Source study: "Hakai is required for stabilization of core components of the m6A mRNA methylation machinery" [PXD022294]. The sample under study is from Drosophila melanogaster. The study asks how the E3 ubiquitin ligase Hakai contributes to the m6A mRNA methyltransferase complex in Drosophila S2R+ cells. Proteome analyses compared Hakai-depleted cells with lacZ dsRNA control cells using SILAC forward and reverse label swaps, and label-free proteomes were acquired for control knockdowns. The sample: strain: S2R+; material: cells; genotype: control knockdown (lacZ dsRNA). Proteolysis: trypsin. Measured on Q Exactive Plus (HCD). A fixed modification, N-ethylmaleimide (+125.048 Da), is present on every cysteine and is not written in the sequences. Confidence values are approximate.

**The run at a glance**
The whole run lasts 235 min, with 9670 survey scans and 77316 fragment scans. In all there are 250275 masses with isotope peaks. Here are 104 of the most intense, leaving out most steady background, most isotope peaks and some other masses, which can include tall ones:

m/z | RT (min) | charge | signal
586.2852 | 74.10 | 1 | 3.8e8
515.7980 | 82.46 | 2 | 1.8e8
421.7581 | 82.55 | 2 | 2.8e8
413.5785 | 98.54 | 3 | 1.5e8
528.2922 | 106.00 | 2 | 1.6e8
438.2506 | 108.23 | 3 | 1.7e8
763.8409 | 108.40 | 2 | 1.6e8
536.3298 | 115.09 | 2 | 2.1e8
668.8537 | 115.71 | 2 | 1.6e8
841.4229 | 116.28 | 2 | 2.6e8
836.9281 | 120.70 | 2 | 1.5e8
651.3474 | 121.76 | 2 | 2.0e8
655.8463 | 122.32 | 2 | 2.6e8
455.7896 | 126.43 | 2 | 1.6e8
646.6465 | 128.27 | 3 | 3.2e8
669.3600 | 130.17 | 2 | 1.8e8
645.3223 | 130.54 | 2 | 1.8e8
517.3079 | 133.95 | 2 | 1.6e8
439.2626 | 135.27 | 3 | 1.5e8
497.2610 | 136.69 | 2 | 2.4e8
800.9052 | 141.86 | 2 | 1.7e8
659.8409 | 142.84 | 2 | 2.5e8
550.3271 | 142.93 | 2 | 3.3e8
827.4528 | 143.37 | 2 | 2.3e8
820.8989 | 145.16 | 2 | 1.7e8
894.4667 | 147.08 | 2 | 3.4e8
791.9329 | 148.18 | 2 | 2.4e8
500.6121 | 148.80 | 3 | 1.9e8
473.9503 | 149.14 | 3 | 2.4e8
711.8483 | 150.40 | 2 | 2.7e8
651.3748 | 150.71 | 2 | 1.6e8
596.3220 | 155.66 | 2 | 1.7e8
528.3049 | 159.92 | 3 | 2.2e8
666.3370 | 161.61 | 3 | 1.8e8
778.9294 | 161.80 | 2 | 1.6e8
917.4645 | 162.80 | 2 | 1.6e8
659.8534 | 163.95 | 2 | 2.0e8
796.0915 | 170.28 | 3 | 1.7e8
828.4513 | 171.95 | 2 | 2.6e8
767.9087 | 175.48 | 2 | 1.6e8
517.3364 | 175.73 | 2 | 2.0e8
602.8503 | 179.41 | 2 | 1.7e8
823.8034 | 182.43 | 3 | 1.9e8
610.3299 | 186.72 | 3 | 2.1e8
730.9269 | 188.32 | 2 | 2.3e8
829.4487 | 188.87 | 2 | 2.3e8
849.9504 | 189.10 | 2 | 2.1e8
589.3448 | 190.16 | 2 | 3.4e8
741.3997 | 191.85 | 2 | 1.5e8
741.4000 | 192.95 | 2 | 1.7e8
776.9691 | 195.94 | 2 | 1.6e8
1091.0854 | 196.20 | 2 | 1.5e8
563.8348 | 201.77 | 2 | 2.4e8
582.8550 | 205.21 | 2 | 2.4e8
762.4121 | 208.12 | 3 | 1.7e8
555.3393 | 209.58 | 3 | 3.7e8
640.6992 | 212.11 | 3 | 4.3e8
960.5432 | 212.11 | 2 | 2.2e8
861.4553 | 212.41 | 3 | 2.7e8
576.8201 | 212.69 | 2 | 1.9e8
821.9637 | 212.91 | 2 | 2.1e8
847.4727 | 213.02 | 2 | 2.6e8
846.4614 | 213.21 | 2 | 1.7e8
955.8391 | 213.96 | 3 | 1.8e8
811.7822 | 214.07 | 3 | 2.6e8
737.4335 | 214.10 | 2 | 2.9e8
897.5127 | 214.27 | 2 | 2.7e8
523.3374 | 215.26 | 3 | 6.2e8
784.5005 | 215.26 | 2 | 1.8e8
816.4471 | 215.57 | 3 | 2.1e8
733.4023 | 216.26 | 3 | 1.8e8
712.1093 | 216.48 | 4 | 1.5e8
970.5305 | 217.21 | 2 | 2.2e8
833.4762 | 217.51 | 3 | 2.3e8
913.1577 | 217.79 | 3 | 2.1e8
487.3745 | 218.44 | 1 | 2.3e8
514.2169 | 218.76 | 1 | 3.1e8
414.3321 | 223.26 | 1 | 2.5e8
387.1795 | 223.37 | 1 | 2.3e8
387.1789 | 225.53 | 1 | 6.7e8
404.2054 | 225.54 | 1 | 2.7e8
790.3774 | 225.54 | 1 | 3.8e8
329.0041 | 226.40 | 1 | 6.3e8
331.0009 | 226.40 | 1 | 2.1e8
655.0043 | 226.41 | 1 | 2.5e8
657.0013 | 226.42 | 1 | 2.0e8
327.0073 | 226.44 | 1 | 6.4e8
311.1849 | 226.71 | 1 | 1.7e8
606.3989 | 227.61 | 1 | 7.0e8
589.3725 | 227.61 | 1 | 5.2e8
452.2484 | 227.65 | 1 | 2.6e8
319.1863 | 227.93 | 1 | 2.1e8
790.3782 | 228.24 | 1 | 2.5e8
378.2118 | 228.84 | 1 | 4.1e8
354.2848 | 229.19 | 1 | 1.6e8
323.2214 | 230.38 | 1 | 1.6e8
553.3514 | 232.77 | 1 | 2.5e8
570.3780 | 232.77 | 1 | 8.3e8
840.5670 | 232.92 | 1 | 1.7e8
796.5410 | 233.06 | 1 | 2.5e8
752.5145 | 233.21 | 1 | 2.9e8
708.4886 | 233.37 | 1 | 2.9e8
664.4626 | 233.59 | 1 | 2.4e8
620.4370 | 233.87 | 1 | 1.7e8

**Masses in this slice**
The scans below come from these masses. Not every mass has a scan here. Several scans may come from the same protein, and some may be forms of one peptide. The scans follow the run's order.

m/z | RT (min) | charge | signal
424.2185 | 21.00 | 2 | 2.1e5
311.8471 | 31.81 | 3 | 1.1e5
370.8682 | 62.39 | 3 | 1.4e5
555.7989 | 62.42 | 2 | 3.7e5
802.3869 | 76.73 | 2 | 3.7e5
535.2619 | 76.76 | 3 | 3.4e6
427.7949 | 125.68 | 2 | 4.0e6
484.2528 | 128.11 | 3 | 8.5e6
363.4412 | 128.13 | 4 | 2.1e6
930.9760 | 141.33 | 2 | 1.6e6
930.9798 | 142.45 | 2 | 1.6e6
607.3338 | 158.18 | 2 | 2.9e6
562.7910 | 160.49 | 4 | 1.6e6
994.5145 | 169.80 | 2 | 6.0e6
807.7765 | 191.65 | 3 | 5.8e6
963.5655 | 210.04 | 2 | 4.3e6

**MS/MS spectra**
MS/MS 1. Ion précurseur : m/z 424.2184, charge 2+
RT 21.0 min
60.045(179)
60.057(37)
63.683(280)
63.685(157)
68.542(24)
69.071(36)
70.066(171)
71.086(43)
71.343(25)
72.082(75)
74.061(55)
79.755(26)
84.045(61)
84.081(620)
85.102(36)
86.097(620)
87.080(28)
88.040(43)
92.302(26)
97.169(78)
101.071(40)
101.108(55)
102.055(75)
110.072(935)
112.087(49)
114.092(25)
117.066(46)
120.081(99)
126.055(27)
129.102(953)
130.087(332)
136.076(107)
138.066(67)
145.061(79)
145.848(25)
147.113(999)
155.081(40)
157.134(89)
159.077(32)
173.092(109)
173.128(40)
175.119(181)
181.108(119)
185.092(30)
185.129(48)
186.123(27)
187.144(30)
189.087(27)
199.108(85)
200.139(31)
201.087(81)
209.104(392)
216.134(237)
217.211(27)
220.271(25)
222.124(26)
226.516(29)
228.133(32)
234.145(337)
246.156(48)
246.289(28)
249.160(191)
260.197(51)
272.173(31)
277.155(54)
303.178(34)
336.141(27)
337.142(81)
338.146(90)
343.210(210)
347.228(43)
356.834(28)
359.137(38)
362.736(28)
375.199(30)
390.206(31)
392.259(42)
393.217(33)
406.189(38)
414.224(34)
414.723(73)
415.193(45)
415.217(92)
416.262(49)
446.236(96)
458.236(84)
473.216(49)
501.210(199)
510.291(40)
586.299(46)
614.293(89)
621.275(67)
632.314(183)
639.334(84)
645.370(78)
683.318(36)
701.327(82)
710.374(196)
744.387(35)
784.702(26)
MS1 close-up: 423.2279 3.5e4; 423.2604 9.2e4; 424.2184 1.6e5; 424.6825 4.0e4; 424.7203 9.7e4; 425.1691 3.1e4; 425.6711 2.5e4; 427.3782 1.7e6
Top hit: HAEYLSK [0.99]
Source protein: Kinesin-like protein costa (cos, O16844)
Marked peaks: 60.045 immonium S; 84.045 immonium E-H2O; 84.081 immonium K-NH3; 86.097 immonium L/I; 101.108 immonium K; 102.055 immonium E; 110.072 immonium H; 129.102 y1-H2O; 130.087 y1-NH3; 136.076 immonium Y; 147.113 y1; 173.092 internal-AE-CO; 181.108 a2; 201.087 internal-AE; 209.104 b2; 216.134 y2-H2O; 234.145 y2; 249.160 internal-YL-CO; 277.155 internal-YL; 338.146 b3; 347.228 y3; 415.217 precursor-H2O++; 473.216 a4; 501.210 b4; 510.291 y4; 586.299 a5; 614.293 b5; 639.334 y5; 683.318 b6-H2O; 701.327 b6; 710.374 y6

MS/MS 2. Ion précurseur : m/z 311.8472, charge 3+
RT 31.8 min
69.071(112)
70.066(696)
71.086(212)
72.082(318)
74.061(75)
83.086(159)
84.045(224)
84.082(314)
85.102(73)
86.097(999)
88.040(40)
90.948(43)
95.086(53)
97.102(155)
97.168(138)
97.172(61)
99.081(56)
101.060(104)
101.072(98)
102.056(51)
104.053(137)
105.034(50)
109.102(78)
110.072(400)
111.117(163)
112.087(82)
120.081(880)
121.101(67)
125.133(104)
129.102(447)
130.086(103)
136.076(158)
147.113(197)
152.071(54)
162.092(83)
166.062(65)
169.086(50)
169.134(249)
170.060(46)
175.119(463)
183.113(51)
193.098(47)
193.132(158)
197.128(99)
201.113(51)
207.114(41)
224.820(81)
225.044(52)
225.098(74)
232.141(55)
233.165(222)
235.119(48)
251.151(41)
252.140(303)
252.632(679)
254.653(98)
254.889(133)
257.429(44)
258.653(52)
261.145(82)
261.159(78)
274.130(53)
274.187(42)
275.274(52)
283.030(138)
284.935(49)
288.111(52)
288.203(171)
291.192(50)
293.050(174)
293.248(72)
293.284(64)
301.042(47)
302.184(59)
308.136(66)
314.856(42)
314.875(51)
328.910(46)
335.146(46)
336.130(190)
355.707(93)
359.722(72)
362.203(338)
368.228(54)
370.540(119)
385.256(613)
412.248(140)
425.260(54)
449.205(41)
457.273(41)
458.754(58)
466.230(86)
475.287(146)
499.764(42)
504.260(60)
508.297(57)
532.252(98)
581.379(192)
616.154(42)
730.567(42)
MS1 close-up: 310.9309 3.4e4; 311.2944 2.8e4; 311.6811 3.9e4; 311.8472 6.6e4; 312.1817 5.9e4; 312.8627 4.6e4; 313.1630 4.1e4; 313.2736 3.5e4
Top hit: QSHPVPLR [0.80]; else anything else [0.20]
Source protein: Krueppel target at 95D, isoform A (Pacs, Q9VCE7), if the peptide is right
Marked peaks: 70.066 immonium P; 72.082 immonium V; 84.045 immonium Q-NH3; 86.097 immonium L/I; 101.072 a1; 110.072 immonium H; 112.087 immonium R-NH3; 175.119 y1; 193.132 y3++; 288.203 y2; 291.192 y5++; 335.146 b3-H2O; 336.130 b3-NH3; 359.722 y6++; 368.228 y3-NH3; 385.256 y3; 532.252 b5-NH3; 581.379 y5

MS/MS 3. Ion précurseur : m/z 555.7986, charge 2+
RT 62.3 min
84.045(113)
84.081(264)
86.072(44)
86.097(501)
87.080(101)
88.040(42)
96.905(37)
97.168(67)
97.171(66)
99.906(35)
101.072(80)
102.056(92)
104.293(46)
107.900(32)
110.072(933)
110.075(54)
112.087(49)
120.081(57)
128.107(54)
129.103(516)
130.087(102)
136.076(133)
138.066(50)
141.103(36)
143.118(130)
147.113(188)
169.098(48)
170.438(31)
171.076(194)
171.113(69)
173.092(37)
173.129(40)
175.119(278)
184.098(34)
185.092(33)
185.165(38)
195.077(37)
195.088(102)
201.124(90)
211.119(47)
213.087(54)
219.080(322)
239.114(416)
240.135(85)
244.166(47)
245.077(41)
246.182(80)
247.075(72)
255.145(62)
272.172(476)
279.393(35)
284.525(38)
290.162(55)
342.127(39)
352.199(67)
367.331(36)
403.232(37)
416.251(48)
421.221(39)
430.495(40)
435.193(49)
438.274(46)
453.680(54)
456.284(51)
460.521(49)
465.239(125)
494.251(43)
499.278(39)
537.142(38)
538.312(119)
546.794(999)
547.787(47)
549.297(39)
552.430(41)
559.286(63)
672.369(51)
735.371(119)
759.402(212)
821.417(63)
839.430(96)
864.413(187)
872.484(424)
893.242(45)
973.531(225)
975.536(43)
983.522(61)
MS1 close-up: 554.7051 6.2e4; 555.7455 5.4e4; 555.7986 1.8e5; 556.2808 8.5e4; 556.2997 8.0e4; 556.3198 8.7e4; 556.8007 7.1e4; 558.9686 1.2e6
Top hit: HTLSLSAEPR [0.99]
Source protein: Krueppel target at 95D, isoform A (Pacs, Q9VCE7)
Marked peaks: 84.045 immonium E-H2O; 86.097 immonium L/I; 102.056 immonium E; 110.072 immonium H; 112.087 immonium R-NH3; 173.129 internal-LS-CO; 175.119 y1; 201.124 internal-LS; 211.119 a2; 239.114 b2; 255.145 y2-NH3; 272.172 y2; 352.199 b3; 421.221 b4-H2O; 546.794 precursor-H2O++; 559.286 y5; 672.369 y6; 759.402 y7; 821.417 b8-H2O; 839.430 b8; 872.484 y8; 973.531 y9

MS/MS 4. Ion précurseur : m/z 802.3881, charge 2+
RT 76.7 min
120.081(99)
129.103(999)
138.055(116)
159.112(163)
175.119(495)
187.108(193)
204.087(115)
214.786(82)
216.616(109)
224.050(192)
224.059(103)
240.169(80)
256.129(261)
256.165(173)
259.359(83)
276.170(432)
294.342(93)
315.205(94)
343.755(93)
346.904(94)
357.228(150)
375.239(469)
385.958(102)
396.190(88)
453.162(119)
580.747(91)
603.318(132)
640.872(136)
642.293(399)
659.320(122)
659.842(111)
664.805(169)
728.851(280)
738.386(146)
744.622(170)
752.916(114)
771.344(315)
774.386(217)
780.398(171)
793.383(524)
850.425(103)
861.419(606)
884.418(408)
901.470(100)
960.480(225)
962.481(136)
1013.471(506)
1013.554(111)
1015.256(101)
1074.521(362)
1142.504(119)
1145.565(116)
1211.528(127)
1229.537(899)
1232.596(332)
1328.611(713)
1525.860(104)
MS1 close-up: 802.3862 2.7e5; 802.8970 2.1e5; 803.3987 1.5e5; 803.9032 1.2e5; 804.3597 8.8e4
Top hit: FKVSEELEGESGHR [0.99]
Source protein: Krueppel target at 95D, isoform A (Pacs, Q9VCE7)
Marked peaks: 120.081 immonium F; 175.119 y1; 276.170 b2; 357.228 b3-H2O; 375.239 b3; 642.293 y6; 664.805 y12++; 728.851 y13++; 771.344 y7; 793.383 precursor-H2O++; 884.418 y8; 962.481 b8; 1013.471 y9; 1142.504 y10; 1211.528 y11-H2O; 1229.537 y11; 1328.611 y12
Likely also present: SVSVSANVSGNVSGNAR [z=2] - 187.108 b2; 603.318 y6; 774.386 y8; 861.419 y9; 960.480 y10; 1074.521 y11; 1145.565 y12; 1232.596 y13

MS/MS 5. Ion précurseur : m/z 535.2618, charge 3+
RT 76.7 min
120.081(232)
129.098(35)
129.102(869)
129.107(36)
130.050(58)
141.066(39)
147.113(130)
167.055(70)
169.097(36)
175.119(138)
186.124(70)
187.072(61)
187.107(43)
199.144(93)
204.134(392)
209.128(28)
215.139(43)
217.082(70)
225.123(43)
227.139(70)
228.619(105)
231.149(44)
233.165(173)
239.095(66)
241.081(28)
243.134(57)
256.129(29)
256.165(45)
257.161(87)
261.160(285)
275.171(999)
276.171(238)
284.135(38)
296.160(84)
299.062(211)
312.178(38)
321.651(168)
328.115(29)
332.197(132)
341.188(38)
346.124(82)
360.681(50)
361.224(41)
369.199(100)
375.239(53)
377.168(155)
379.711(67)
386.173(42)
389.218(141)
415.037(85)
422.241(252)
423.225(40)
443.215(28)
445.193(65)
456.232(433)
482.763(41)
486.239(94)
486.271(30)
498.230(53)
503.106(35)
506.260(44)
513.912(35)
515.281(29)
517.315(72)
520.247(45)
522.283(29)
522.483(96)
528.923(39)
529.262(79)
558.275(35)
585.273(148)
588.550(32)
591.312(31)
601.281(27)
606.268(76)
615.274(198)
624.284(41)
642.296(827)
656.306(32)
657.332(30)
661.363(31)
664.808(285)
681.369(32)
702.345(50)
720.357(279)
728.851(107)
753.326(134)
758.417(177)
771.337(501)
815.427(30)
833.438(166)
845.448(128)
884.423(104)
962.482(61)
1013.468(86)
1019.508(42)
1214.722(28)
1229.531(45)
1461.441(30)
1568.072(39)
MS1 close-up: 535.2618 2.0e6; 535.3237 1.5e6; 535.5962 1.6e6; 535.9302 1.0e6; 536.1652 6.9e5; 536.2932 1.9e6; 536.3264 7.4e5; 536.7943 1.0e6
Same neutral mass as scan 4, at another charge and at about the same time. Shared peaks include that scan's y1, y6, y7, y8, y9, y11, y12++ and y13++.
Top hit: FKVSEELEGESGHR [0.99]
Source protein: Krueppel target at 95D, isoform A (Pacs, Q9VCE7)
Marked peaks: 120.081 immonium F; 169.097 internal-VS-H2O; 175.119 y1; 187.072 internal-EG; 187.107 internal-VS; 215.139 internal-EL-CO; 217.082 internal-SE; 225.123 internal-EL-H2O; 228.619 y4++; 243.134 internal-EL; 276.171 b2; 284.135 y5-H2O++; 296.160 b5++; 312.178 y2; 321.651 y6++; 328.115 internal-SEE-H2O; 346.124 internal-SEE; 360.681 b6++; 369.199 y3; 375.239 b3; 377.168 y7-H2O++; 386.173 y7++; 445.193 internal-VSEE; 456.232 y4; 486.239 y13+++; 498.230 y9-H2O++; 529.262 precursor-H2O+++; 585.273 y5; 591.312 b5; 606.268 y11-H2O++; 615.274 y11++; 624.284 y6-H2O; 642.296 y6; 664.808 y12++; 702.345 b6-H2O; 720.357 b6; 728.851 y13++; 753.326 y7-H2O; 771.337 y7; 815.427 b7-H2O; 833.438 b7; 884.423 y8; 962.482 b8; 1013.468 y9; 1019.508 b9; 1229.531 y11

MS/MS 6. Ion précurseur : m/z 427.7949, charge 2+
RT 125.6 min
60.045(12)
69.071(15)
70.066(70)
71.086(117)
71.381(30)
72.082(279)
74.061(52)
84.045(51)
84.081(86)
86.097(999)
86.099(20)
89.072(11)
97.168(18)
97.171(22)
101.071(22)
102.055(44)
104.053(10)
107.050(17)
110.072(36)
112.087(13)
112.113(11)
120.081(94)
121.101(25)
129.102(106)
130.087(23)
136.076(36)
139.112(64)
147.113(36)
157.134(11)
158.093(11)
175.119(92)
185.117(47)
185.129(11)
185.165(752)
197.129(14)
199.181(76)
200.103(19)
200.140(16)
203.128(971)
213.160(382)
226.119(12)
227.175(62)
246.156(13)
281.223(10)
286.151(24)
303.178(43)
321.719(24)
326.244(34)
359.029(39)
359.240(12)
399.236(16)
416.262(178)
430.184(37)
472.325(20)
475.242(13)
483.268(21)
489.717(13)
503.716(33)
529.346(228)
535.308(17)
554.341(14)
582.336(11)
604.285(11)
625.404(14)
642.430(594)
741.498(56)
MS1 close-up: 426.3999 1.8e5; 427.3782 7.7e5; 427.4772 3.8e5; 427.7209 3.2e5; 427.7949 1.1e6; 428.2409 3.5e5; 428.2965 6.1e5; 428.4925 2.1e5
Top hit: LVILLQR [0.95]
Source protein: Krueppel target at 95D, isoform A (Pacs, Q9VCE7)
Marked peaks: 72.082 immonium V; 84.045 immonium Q-NH3; 86.097 immonium L/I; 101.071 immonium Q; 112.087 immonium R-NH3; 158.093 y1-NH3; 175.119 y1; 185.165 a2; 199.181 internal-IL-CO; 213.160 b2; 227.175 internal-IL; 286.151 y2-NH3; 303.178 y2; 321.719 y5++; 326.244 b3; 399.236 y3-NH3; 416.262 y3; 529.346 y4; 625.404 y5-NH3; 642.430 y5; 741.498 y6

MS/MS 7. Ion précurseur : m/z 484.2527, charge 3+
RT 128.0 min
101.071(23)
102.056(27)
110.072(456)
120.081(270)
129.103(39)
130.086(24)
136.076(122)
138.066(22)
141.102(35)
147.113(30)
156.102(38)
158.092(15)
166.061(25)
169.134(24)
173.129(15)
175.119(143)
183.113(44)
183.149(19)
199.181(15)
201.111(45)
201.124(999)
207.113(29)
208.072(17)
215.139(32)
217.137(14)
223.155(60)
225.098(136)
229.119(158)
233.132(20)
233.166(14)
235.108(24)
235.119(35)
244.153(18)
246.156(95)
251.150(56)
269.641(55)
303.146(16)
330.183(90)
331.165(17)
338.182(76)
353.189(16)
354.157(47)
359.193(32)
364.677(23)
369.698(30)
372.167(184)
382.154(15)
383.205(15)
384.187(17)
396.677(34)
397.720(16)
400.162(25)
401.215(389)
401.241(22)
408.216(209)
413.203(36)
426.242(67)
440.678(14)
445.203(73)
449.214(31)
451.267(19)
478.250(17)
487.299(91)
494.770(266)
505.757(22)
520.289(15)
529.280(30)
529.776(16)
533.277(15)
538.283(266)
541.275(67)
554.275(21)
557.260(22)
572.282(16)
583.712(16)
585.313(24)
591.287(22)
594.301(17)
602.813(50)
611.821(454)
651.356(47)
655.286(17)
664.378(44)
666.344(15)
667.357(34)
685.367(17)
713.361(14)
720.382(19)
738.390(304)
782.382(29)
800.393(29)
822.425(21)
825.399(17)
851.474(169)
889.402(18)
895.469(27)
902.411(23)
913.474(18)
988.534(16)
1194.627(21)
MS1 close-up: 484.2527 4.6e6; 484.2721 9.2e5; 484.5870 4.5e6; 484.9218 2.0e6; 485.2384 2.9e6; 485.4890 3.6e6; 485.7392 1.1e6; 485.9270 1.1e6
Top hit: DIFSHISLHPER [0.99]
Source protein: Kinesin-like protein costa (cos, O16844)
Marked peaks: 102.056 immonium E; 110.072 immonium H; 120.081 immonium F; 158.092 y1-NH3; 175.119 y1; 201.111 y3++; 201.124 a2; 207.113 internal-FS-CO; 223.155 internal-HI-CO; 225.098 internal-SH; 229.119 b2; 235.108 internal-FS; 235.119 internal-HP; 251.150 internal-HI; 269.641 y4++; 338.182 internal-SHI; 354.157 internal-FSH-H2O; 359.193 y9+++; 369.698 y6++; 372.167 internal-FSH; 383.205 y3-H2O; 384.187 y3-NH3; 401.215 y3; 408.216 y10+++; 426.242 y7++; 451.267 internal-HISL; 478.250 precursor-H2O+++; 494.770 y8++; 529.280 y9-H2O++; 529.776 y9-NH3++; 602.813 y10-H2O++; 611.821 y10++; 651.356 y5; 685.367 a6; 713.361 b6; 720.382 y6-H2O; 738.390 y6; 782.382 b7-H2O; 800.393 b7; 851.474 y7; 895.469 b8-H2O; 913.474 b8; 988.534 y8

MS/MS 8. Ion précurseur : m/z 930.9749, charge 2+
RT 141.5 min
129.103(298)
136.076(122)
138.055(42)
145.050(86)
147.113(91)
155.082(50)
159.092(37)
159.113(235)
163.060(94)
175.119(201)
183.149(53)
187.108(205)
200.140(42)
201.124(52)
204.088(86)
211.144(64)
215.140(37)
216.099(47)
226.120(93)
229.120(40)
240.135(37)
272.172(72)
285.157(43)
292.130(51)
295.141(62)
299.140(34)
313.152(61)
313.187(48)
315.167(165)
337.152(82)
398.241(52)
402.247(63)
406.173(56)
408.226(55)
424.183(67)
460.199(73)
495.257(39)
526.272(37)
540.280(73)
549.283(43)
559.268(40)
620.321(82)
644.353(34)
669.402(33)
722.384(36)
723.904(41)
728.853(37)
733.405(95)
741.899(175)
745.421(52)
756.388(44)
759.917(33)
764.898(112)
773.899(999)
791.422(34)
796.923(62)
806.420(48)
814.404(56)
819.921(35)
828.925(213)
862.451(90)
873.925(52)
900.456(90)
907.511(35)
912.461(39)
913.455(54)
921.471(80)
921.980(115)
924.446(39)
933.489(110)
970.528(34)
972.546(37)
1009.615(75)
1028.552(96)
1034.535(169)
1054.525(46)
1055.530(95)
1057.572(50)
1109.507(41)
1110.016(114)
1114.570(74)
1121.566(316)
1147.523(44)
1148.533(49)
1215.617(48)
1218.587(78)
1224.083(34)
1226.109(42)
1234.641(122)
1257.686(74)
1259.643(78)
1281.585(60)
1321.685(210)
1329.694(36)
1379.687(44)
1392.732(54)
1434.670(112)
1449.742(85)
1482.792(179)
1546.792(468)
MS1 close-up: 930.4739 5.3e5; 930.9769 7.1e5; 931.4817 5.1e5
Top hit: SVQPGASLSTAELAM(ox)LNR [0.99]
Source protein: Kinesin-like protein costa (cos, O16844)
Marked peaks: 155.082 internal-PG; 159.113 a2; 175.119 y1; 187.108 b2; 201.124 internal-SL; 216.099 internal-GAS; 226.120 internal-QP; 313.152 internal-PGAS; 315.167 b3; 402.247 y3; 540.280 b6; 549.283 y4; 620.321 y5; 669.402 y6-CH4SO; 722.384 b8-H2O; 733.405 y6; 741.899 y15-CH4SO++; 764.898 y15-H2O++; 773.899 y15++; 828.925 y16-H2O++; 862.451 y7; 921.980 precursor-H2O++; 933.489 y8; 970.528 y9-CH4SO; 1034.535 y9; 1057.572 y10-CH4SO; 1121.566 y10; 1234.641 y11; 1257.686 y12-CH4SO; 1321.685 y12; 1392.732 y13; 1449.742 y14; 1482.792 y15-CH4SO; 1546.792 y15

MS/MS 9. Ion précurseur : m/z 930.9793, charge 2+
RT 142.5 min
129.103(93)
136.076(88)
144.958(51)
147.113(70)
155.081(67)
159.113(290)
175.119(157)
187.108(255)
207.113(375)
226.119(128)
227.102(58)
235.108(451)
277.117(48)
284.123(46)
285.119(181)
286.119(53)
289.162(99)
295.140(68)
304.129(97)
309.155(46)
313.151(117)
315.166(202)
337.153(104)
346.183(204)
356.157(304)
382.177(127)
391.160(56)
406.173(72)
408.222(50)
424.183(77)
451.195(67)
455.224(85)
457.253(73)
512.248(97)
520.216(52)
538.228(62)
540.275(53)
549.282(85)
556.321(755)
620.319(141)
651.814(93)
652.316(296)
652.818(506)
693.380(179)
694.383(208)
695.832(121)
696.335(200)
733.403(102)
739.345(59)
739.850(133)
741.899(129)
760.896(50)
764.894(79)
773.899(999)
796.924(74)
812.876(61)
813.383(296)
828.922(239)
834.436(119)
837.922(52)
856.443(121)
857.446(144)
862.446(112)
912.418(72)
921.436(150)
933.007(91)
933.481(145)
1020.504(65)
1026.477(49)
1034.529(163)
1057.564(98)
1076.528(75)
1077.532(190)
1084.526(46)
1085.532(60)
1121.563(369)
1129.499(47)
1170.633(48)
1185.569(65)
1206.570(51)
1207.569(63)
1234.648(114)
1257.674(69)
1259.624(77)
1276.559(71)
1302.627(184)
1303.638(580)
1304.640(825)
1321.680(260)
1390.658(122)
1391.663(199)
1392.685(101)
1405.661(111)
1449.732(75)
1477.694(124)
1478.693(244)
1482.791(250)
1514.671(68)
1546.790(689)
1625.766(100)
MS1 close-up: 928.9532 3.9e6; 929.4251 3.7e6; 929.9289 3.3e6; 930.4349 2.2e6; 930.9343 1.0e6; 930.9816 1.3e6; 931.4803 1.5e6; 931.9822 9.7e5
Same precursor as scan 8. The peaks in common include that scan's y8, y9, y10, y11, y12, y14, y15 and y15++.
Top hit: SVQPGASLSTAELAM(ox)LNR [0.99]
Source protein: Kinesin-like protein costa (cos, O16844)
Marked peaks: 159.113 a2; 175.119 y1; 187.108 b2; 226.119 internal-PGA; 289.162 y2; 313.151 internal-PGAS; 315.166 b3; 540.275 b6; 549.282 y4; 620.319 y5; 733.403 y6; 741.899 y15-CH4SO++; 764.894 y15-H2O++; 773.899 y15++; 828.922 y16-H2O++; 837.922 y16++; 862.446 y7; 933.481 y8; 1034.529 y9; 1057.564 y10-CH4SO; 1121.563 y10; 1234.648 y11; 1257.674 y12-CH4SO; 1321.680 y12; 1449.732 y14; 1482.791 y15-CH4SO; 1546.790 y15
Likely also present: SFFSSPEGYYHPLGGGR [z=2] - 235.108 b2; 346.183 y4; 382.177 b3; 556.321 y6; 693.380 y7; 856.443 y8; 1076.528 y10; 1302.627 y12

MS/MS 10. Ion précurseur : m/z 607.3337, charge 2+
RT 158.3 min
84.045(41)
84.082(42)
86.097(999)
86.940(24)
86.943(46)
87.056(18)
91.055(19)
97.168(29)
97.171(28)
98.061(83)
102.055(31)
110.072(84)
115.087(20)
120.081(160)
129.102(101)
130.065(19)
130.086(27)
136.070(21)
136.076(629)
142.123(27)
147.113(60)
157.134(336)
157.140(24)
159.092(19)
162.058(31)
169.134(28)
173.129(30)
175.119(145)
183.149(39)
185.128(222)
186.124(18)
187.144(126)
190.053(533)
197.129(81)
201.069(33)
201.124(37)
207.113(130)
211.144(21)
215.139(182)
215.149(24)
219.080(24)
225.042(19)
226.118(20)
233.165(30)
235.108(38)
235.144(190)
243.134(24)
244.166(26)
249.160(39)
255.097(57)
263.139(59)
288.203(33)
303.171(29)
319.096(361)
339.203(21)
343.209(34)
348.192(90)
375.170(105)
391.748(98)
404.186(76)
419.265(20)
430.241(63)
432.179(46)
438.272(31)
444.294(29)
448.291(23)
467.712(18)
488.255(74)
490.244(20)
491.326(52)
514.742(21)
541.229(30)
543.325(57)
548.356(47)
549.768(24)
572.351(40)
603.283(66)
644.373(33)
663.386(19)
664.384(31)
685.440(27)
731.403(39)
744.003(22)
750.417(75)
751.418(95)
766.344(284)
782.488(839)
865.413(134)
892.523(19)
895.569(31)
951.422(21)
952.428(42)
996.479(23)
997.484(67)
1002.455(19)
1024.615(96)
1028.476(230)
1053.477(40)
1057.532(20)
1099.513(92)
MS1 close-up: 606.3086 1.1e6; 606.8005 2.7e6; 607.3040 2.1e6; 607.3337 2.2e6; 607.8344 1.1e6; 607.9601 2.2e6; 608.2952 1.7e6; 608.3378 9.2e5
Top hit: (ac)-M(ox)EIPIQVAVR [0.99]
Source protein: Kinesin-like protein costa (cos, O16844)
Marked peaks: 84.045 immonium E-H2O; 86.097 immonium L/I; 102.055 immonium E; 162.058 a1; 175.119 y1; 190.053 b1; 255.097 b2-CH4SO; 319.096 b2; 339.203 internal-PIQ; 391.748 y7++; 404.186 a3; 432.179 b3; 438.272 internal-PIQV; 444.294 y4; 448.291 y8++; 572.351 y5; 685.440 y6; 782.488 y7; 895.569 y8; 1024.615 y9
Likely also present: LAYVYDLCK [z=2] - 147.113 y1; 185.128 b2; 348.192 b3; 375.170 y2; 488.255 y3; 603.283 y4; 766.344 y5; 865.413 y6; 1028.476 y7; 1099.513 y8

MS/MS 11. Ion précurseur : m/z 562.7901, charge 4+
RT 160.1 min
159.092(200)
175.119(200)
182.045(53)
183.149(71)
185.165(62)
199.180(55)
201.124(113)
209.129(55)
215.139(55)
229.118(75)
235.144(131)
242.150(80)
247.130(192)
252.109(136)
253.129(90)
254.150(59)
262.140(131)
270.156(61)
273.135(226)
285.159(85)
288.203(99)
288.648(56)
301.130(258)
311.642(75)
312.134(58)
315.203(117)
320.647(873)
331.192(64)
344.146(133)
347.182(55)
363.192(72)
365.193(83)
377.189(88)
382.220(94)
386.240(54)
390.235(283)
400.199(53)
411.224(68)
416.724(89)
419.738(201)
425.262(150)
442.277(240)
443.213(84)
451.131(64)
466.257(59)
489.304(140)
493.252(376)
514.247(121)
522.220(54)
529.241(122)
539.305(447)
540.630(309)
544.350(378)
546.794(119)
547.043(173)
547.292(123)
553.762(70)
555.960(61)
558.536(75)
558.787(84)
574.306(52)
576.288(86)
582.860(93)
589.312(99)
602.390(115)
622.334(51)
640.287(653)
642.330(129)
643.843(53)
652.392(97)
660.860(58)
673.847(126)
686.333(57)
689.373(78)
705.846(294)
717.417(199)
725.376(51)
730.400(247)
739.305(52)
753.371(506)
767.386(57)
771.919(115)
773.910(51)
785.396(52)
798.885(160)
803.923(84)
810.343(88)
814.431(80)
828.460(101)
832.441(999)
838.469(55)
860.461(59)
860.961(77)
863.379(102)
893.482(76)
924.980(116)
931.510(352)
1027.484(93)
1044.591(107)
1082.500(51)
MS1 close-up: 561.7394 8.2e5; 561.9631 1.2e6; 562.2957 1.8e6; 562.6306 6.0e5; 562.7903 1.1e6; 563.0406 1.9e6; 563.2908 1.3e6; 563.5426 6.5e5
Top hit: HYVELM(ox)GVRPPDWLNHLR [0.99]
Source protein: Krueppel target at 95D, isoform A (Pacs, Q9VCE7)
Marked peaks: 159.092 immonium W; 175.119 y1; 270.156 y4++; 273.135 a2; 288.203 y2; 301.130 b2; 365.193 internal-LNH; 400.199 b3; 411.224 y6-NH3++; 419.738 y6++; 425.262 y3; 529.241 b4; 539.305 y4; 546.794 precursor-CH4SO++++; 547.043 precursor-CH4SO++++ 13C; 547.292 precursor-CH4SO++++ 13C2; 558.536 precursor-NH3++++; 558.787 precursor-NH3++++ 13C; 574.306 y9++; 642.330 b5; 643.843 y10-NH3++; 652.392 y5; 705.846 b12++; 730.400 y12++; 771.919 y13-CH4SO++; 798.885 b13++; 803.923 y13++; 828.460 y14-CH4SO++; 838.469 y6; 860.461 y14++; 860.961 y14++ 13C; 924.980 y15++

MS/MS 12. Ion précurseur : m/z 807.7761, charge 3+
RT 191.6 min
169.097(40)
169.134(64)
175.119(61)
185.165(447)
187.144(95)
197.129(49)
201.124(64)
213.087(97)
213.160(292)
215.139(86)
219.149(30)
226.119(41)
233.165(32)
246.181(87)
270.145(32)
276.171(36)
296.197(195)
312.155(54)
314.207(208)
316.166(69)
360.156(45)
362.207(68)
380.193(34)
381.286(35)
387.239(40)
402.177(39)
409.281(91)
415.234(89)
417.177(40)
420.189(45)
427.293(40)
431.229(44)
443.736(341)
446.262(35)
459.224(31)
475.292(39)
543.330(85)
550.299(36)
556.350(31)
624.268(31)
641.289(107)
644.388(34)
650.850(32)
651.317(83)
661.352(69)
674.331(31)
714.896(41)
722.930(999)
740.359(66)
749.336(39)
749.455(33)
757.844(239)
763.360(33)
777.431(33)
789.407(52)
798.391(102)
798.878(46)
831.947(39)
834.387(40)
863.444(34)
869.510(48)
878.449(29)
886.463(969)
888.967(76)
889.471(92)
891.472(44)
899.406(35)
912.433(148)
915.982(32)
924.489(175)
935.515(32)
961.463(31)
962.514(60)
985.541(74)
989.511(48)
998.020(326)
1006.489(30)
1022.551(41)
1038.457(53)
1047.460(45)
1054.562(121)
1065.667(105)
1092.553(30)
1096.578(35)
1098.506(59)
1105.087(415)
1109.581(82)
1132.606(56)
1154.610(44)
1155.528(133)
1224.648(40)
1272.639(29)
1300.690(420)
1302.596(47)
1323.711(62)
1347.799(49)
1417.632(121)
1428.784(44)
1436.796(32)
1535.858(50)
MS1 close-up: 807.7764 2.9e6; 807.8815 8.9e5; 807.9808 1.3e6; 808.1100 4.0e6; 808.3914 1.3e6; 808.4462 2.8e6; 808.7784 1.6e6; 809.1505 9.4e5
Top hit: LVTLFANSFKPAFVPQNTAEVK [0.99]
Source protein: Krueppel target at 95D, isoform A (Pacs, Q9VCE7)
Marked peaks: 169.097 internal-PA; 185.165 a2; 187.144 internal-TL-CO; 201.124 internal-VT; 213.160 b2; 215.139 internal-TL; 226.119 internal-PQ; 246.181 y2; 276.171 internal-FK; 296.197 b3-H2O; 314.207 b3; 316.166 internal-PAF; 362.207 internal-TLF; 409.281 b4-H2O; 415.234 internal-PAFV; 420.189 internal-FANS; 427.293 b4; 443.736 y8++; 446.262 y4; 556.350 b5-H2O; 641.289 internal-PQNTAE; 650.850 y12++; 661.352 y6; 714.896 y13++; 789.407 y7; 831.947 y15++; 886.463 y8; 888.967 y16++; 889.471 y16++ 13C; 915.982 y17-NH3++; 924.489 y17++; 985.541 y9; 989.511 y18-NH3++; 998.020 y18++; 1054.562 y19++; 1096.578 y20-NH3++; 1105.087 y20++; 1132.606 y10; 1300.690 y12; 1428.784 y13; 1436.796 b13; 1535.858 b14
Likely also present: VPDFGWNFSNFQR [z=2] - 175.119 y1; 197.129 b2; 312.155 b3; 459.224 b4; 651.317 y5; 798.391 y6; 912.433 y7; 1098.506 y8; 1155.528 y9; 1302.596 y10; 1417.632 y11

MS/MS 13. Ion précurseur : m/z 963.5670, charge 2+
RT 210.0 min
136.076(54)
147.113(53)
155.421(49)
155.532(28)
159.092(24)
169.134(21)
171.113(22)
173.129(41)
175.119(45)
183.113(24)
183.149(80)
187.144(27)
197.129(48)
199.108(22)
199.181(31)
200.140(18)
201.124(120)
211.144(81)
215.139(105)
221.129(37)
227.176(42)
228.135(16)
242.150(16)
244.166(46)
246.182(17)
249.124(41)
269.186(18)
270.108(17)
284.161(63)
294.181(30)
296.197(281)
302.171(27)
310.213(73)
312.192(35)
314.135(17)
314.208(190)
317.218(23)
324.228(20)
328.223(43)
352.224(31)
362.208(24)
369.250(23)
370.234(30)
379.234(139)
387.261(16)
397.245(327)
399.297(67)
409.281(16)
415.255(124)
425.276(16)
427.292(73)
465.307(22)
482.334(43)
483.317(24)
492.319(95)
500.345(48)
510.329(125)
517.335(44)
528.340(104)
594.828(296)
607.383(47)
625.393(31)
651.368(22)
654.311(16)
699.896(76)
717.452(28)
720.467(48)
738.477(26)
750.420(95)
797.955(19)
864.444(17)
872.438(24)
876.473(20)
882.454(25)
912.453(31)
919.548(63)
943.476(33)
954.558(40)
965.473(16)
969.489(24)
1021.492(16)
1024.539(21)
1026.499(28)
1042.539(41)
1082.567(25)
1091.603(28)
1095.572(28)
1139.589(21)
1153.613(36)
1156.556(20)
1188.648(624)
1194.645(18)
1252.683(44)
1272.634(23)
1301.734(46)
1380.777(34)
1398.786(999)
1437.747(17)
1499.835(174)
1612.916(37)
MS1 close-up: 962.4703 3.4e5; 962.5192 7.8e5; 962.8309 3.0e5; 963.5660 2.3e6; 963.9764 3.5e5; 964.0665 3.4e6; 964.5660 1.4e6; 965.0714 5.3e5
Top hit: LSILTPLPGDTTSLSLAVK [0.90]
Source protein: Krueppel target at 95D, isoform A (Pacs, Q9VCE7)
Marked peaks: 147.113 y1; 171.113 internal-AV; 173.129 a2; 183.113 b2-H2O; 183.149 internal-PL-CO; 187.144 internal-LT-CO; 197.129 internal-LT-H2O; 199.108 internal-TP; 199.181 internal-IL-CO; 201.124 b2; 211.144 internal-PL; 215.139 internal-LT; 227.176 internal-IL; 246.182 y2; 270.108 internal-PGD; 284.161 internal-TSL-H2O; 294.181 internal-LTP-H2O; 296.197 b3-H2O; 302.171 internal-TSL; 310.213 internal-ILT-H2O; 312.192 internal-LTP; 314.208 b3; 317.218 y3; 328.223 internal-ILT; 399.297 a4; 409.281 b4-H2O; 415.255 internal-SILT; 425.276 internal-ILTP; 427.292 b4; 500.345 a5; 510.329 b5-H2O; 517.335 y5; 528.340 b5; 594.828 y12++; 607.383 b6-H2O; 625.393 b6; 651.368 y13++; 699.896 y14++; 717.452 y7; 720.467 b7-H2O; 738.477 b7; 750.420 y15++; 797.955 y16-H2O++; 919.548 y9; 954.558 precursor-H2O++; 1091.603 y11; 1188.648 y12; 1301.734 y13; 1380.777 y14-H2O; 1398.786 y14; 1499.835 y15; 1612.916 y16

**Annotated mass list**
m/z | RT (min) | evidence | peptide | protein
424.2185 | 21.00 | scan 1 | HAEYLSK | cos
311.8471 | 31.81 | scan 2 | QSHPVPLR (uncertain) | Pacs, if the peptide is right
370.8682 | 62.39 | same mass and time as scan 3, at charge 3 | HTLSLSAEPR | Pacs
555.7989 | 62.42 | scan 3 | HTLSLSAEPR | Pacs
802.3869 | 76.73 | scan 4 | FKVSEELEGESGHR | Pacs
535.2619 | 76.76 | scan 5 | FKVSEELEGESGHR | Pacs
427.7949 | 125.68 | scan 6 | LVILLQR | Pacs
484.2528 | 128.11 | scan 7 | DIFSHISLHPER | cos
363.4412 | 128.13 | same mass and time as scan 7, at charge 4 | DIFSHISLHPER | cos
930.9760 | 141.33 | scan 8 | SVQPGASLSTAELAM(ox)LNR | cos
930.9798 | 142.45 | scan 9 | SVQPGASLSTAELAM(ox)LNR | cos
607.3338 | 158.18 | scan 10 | (ac)-M(ox)EIPIQVAVR | cos
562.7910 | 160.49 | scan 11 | HYVELM(ox)GVRPPDWLNHLR | Pacs
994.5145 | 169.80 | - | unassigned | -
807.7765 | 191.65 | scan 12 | LVTLFANSFKPAFVPQNTAEVK | Pacs
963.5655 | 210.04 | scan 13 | LSILTPLPGDTTSLSLAVK | Pacs

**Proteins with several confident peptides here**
- Scans 1, 7, 8, 9 and 10: 4 peptides of Kinesin-like protein costa (cos, O16844). These scans cover residues 1-10, 208-219, 558-564 and 599-616 of its 1201 residues.
- Scans 3, 4, 5, 6, 11, 12 and 13: 6 peptides of Krueppel target at 95D, isoform A (Pacs, Q9VCE7). These scans cover residues 101-119, 204-210, 408-421, 649-658, 713-734 and 775-792 of its 1175 residues. Scan 2 may belong here too.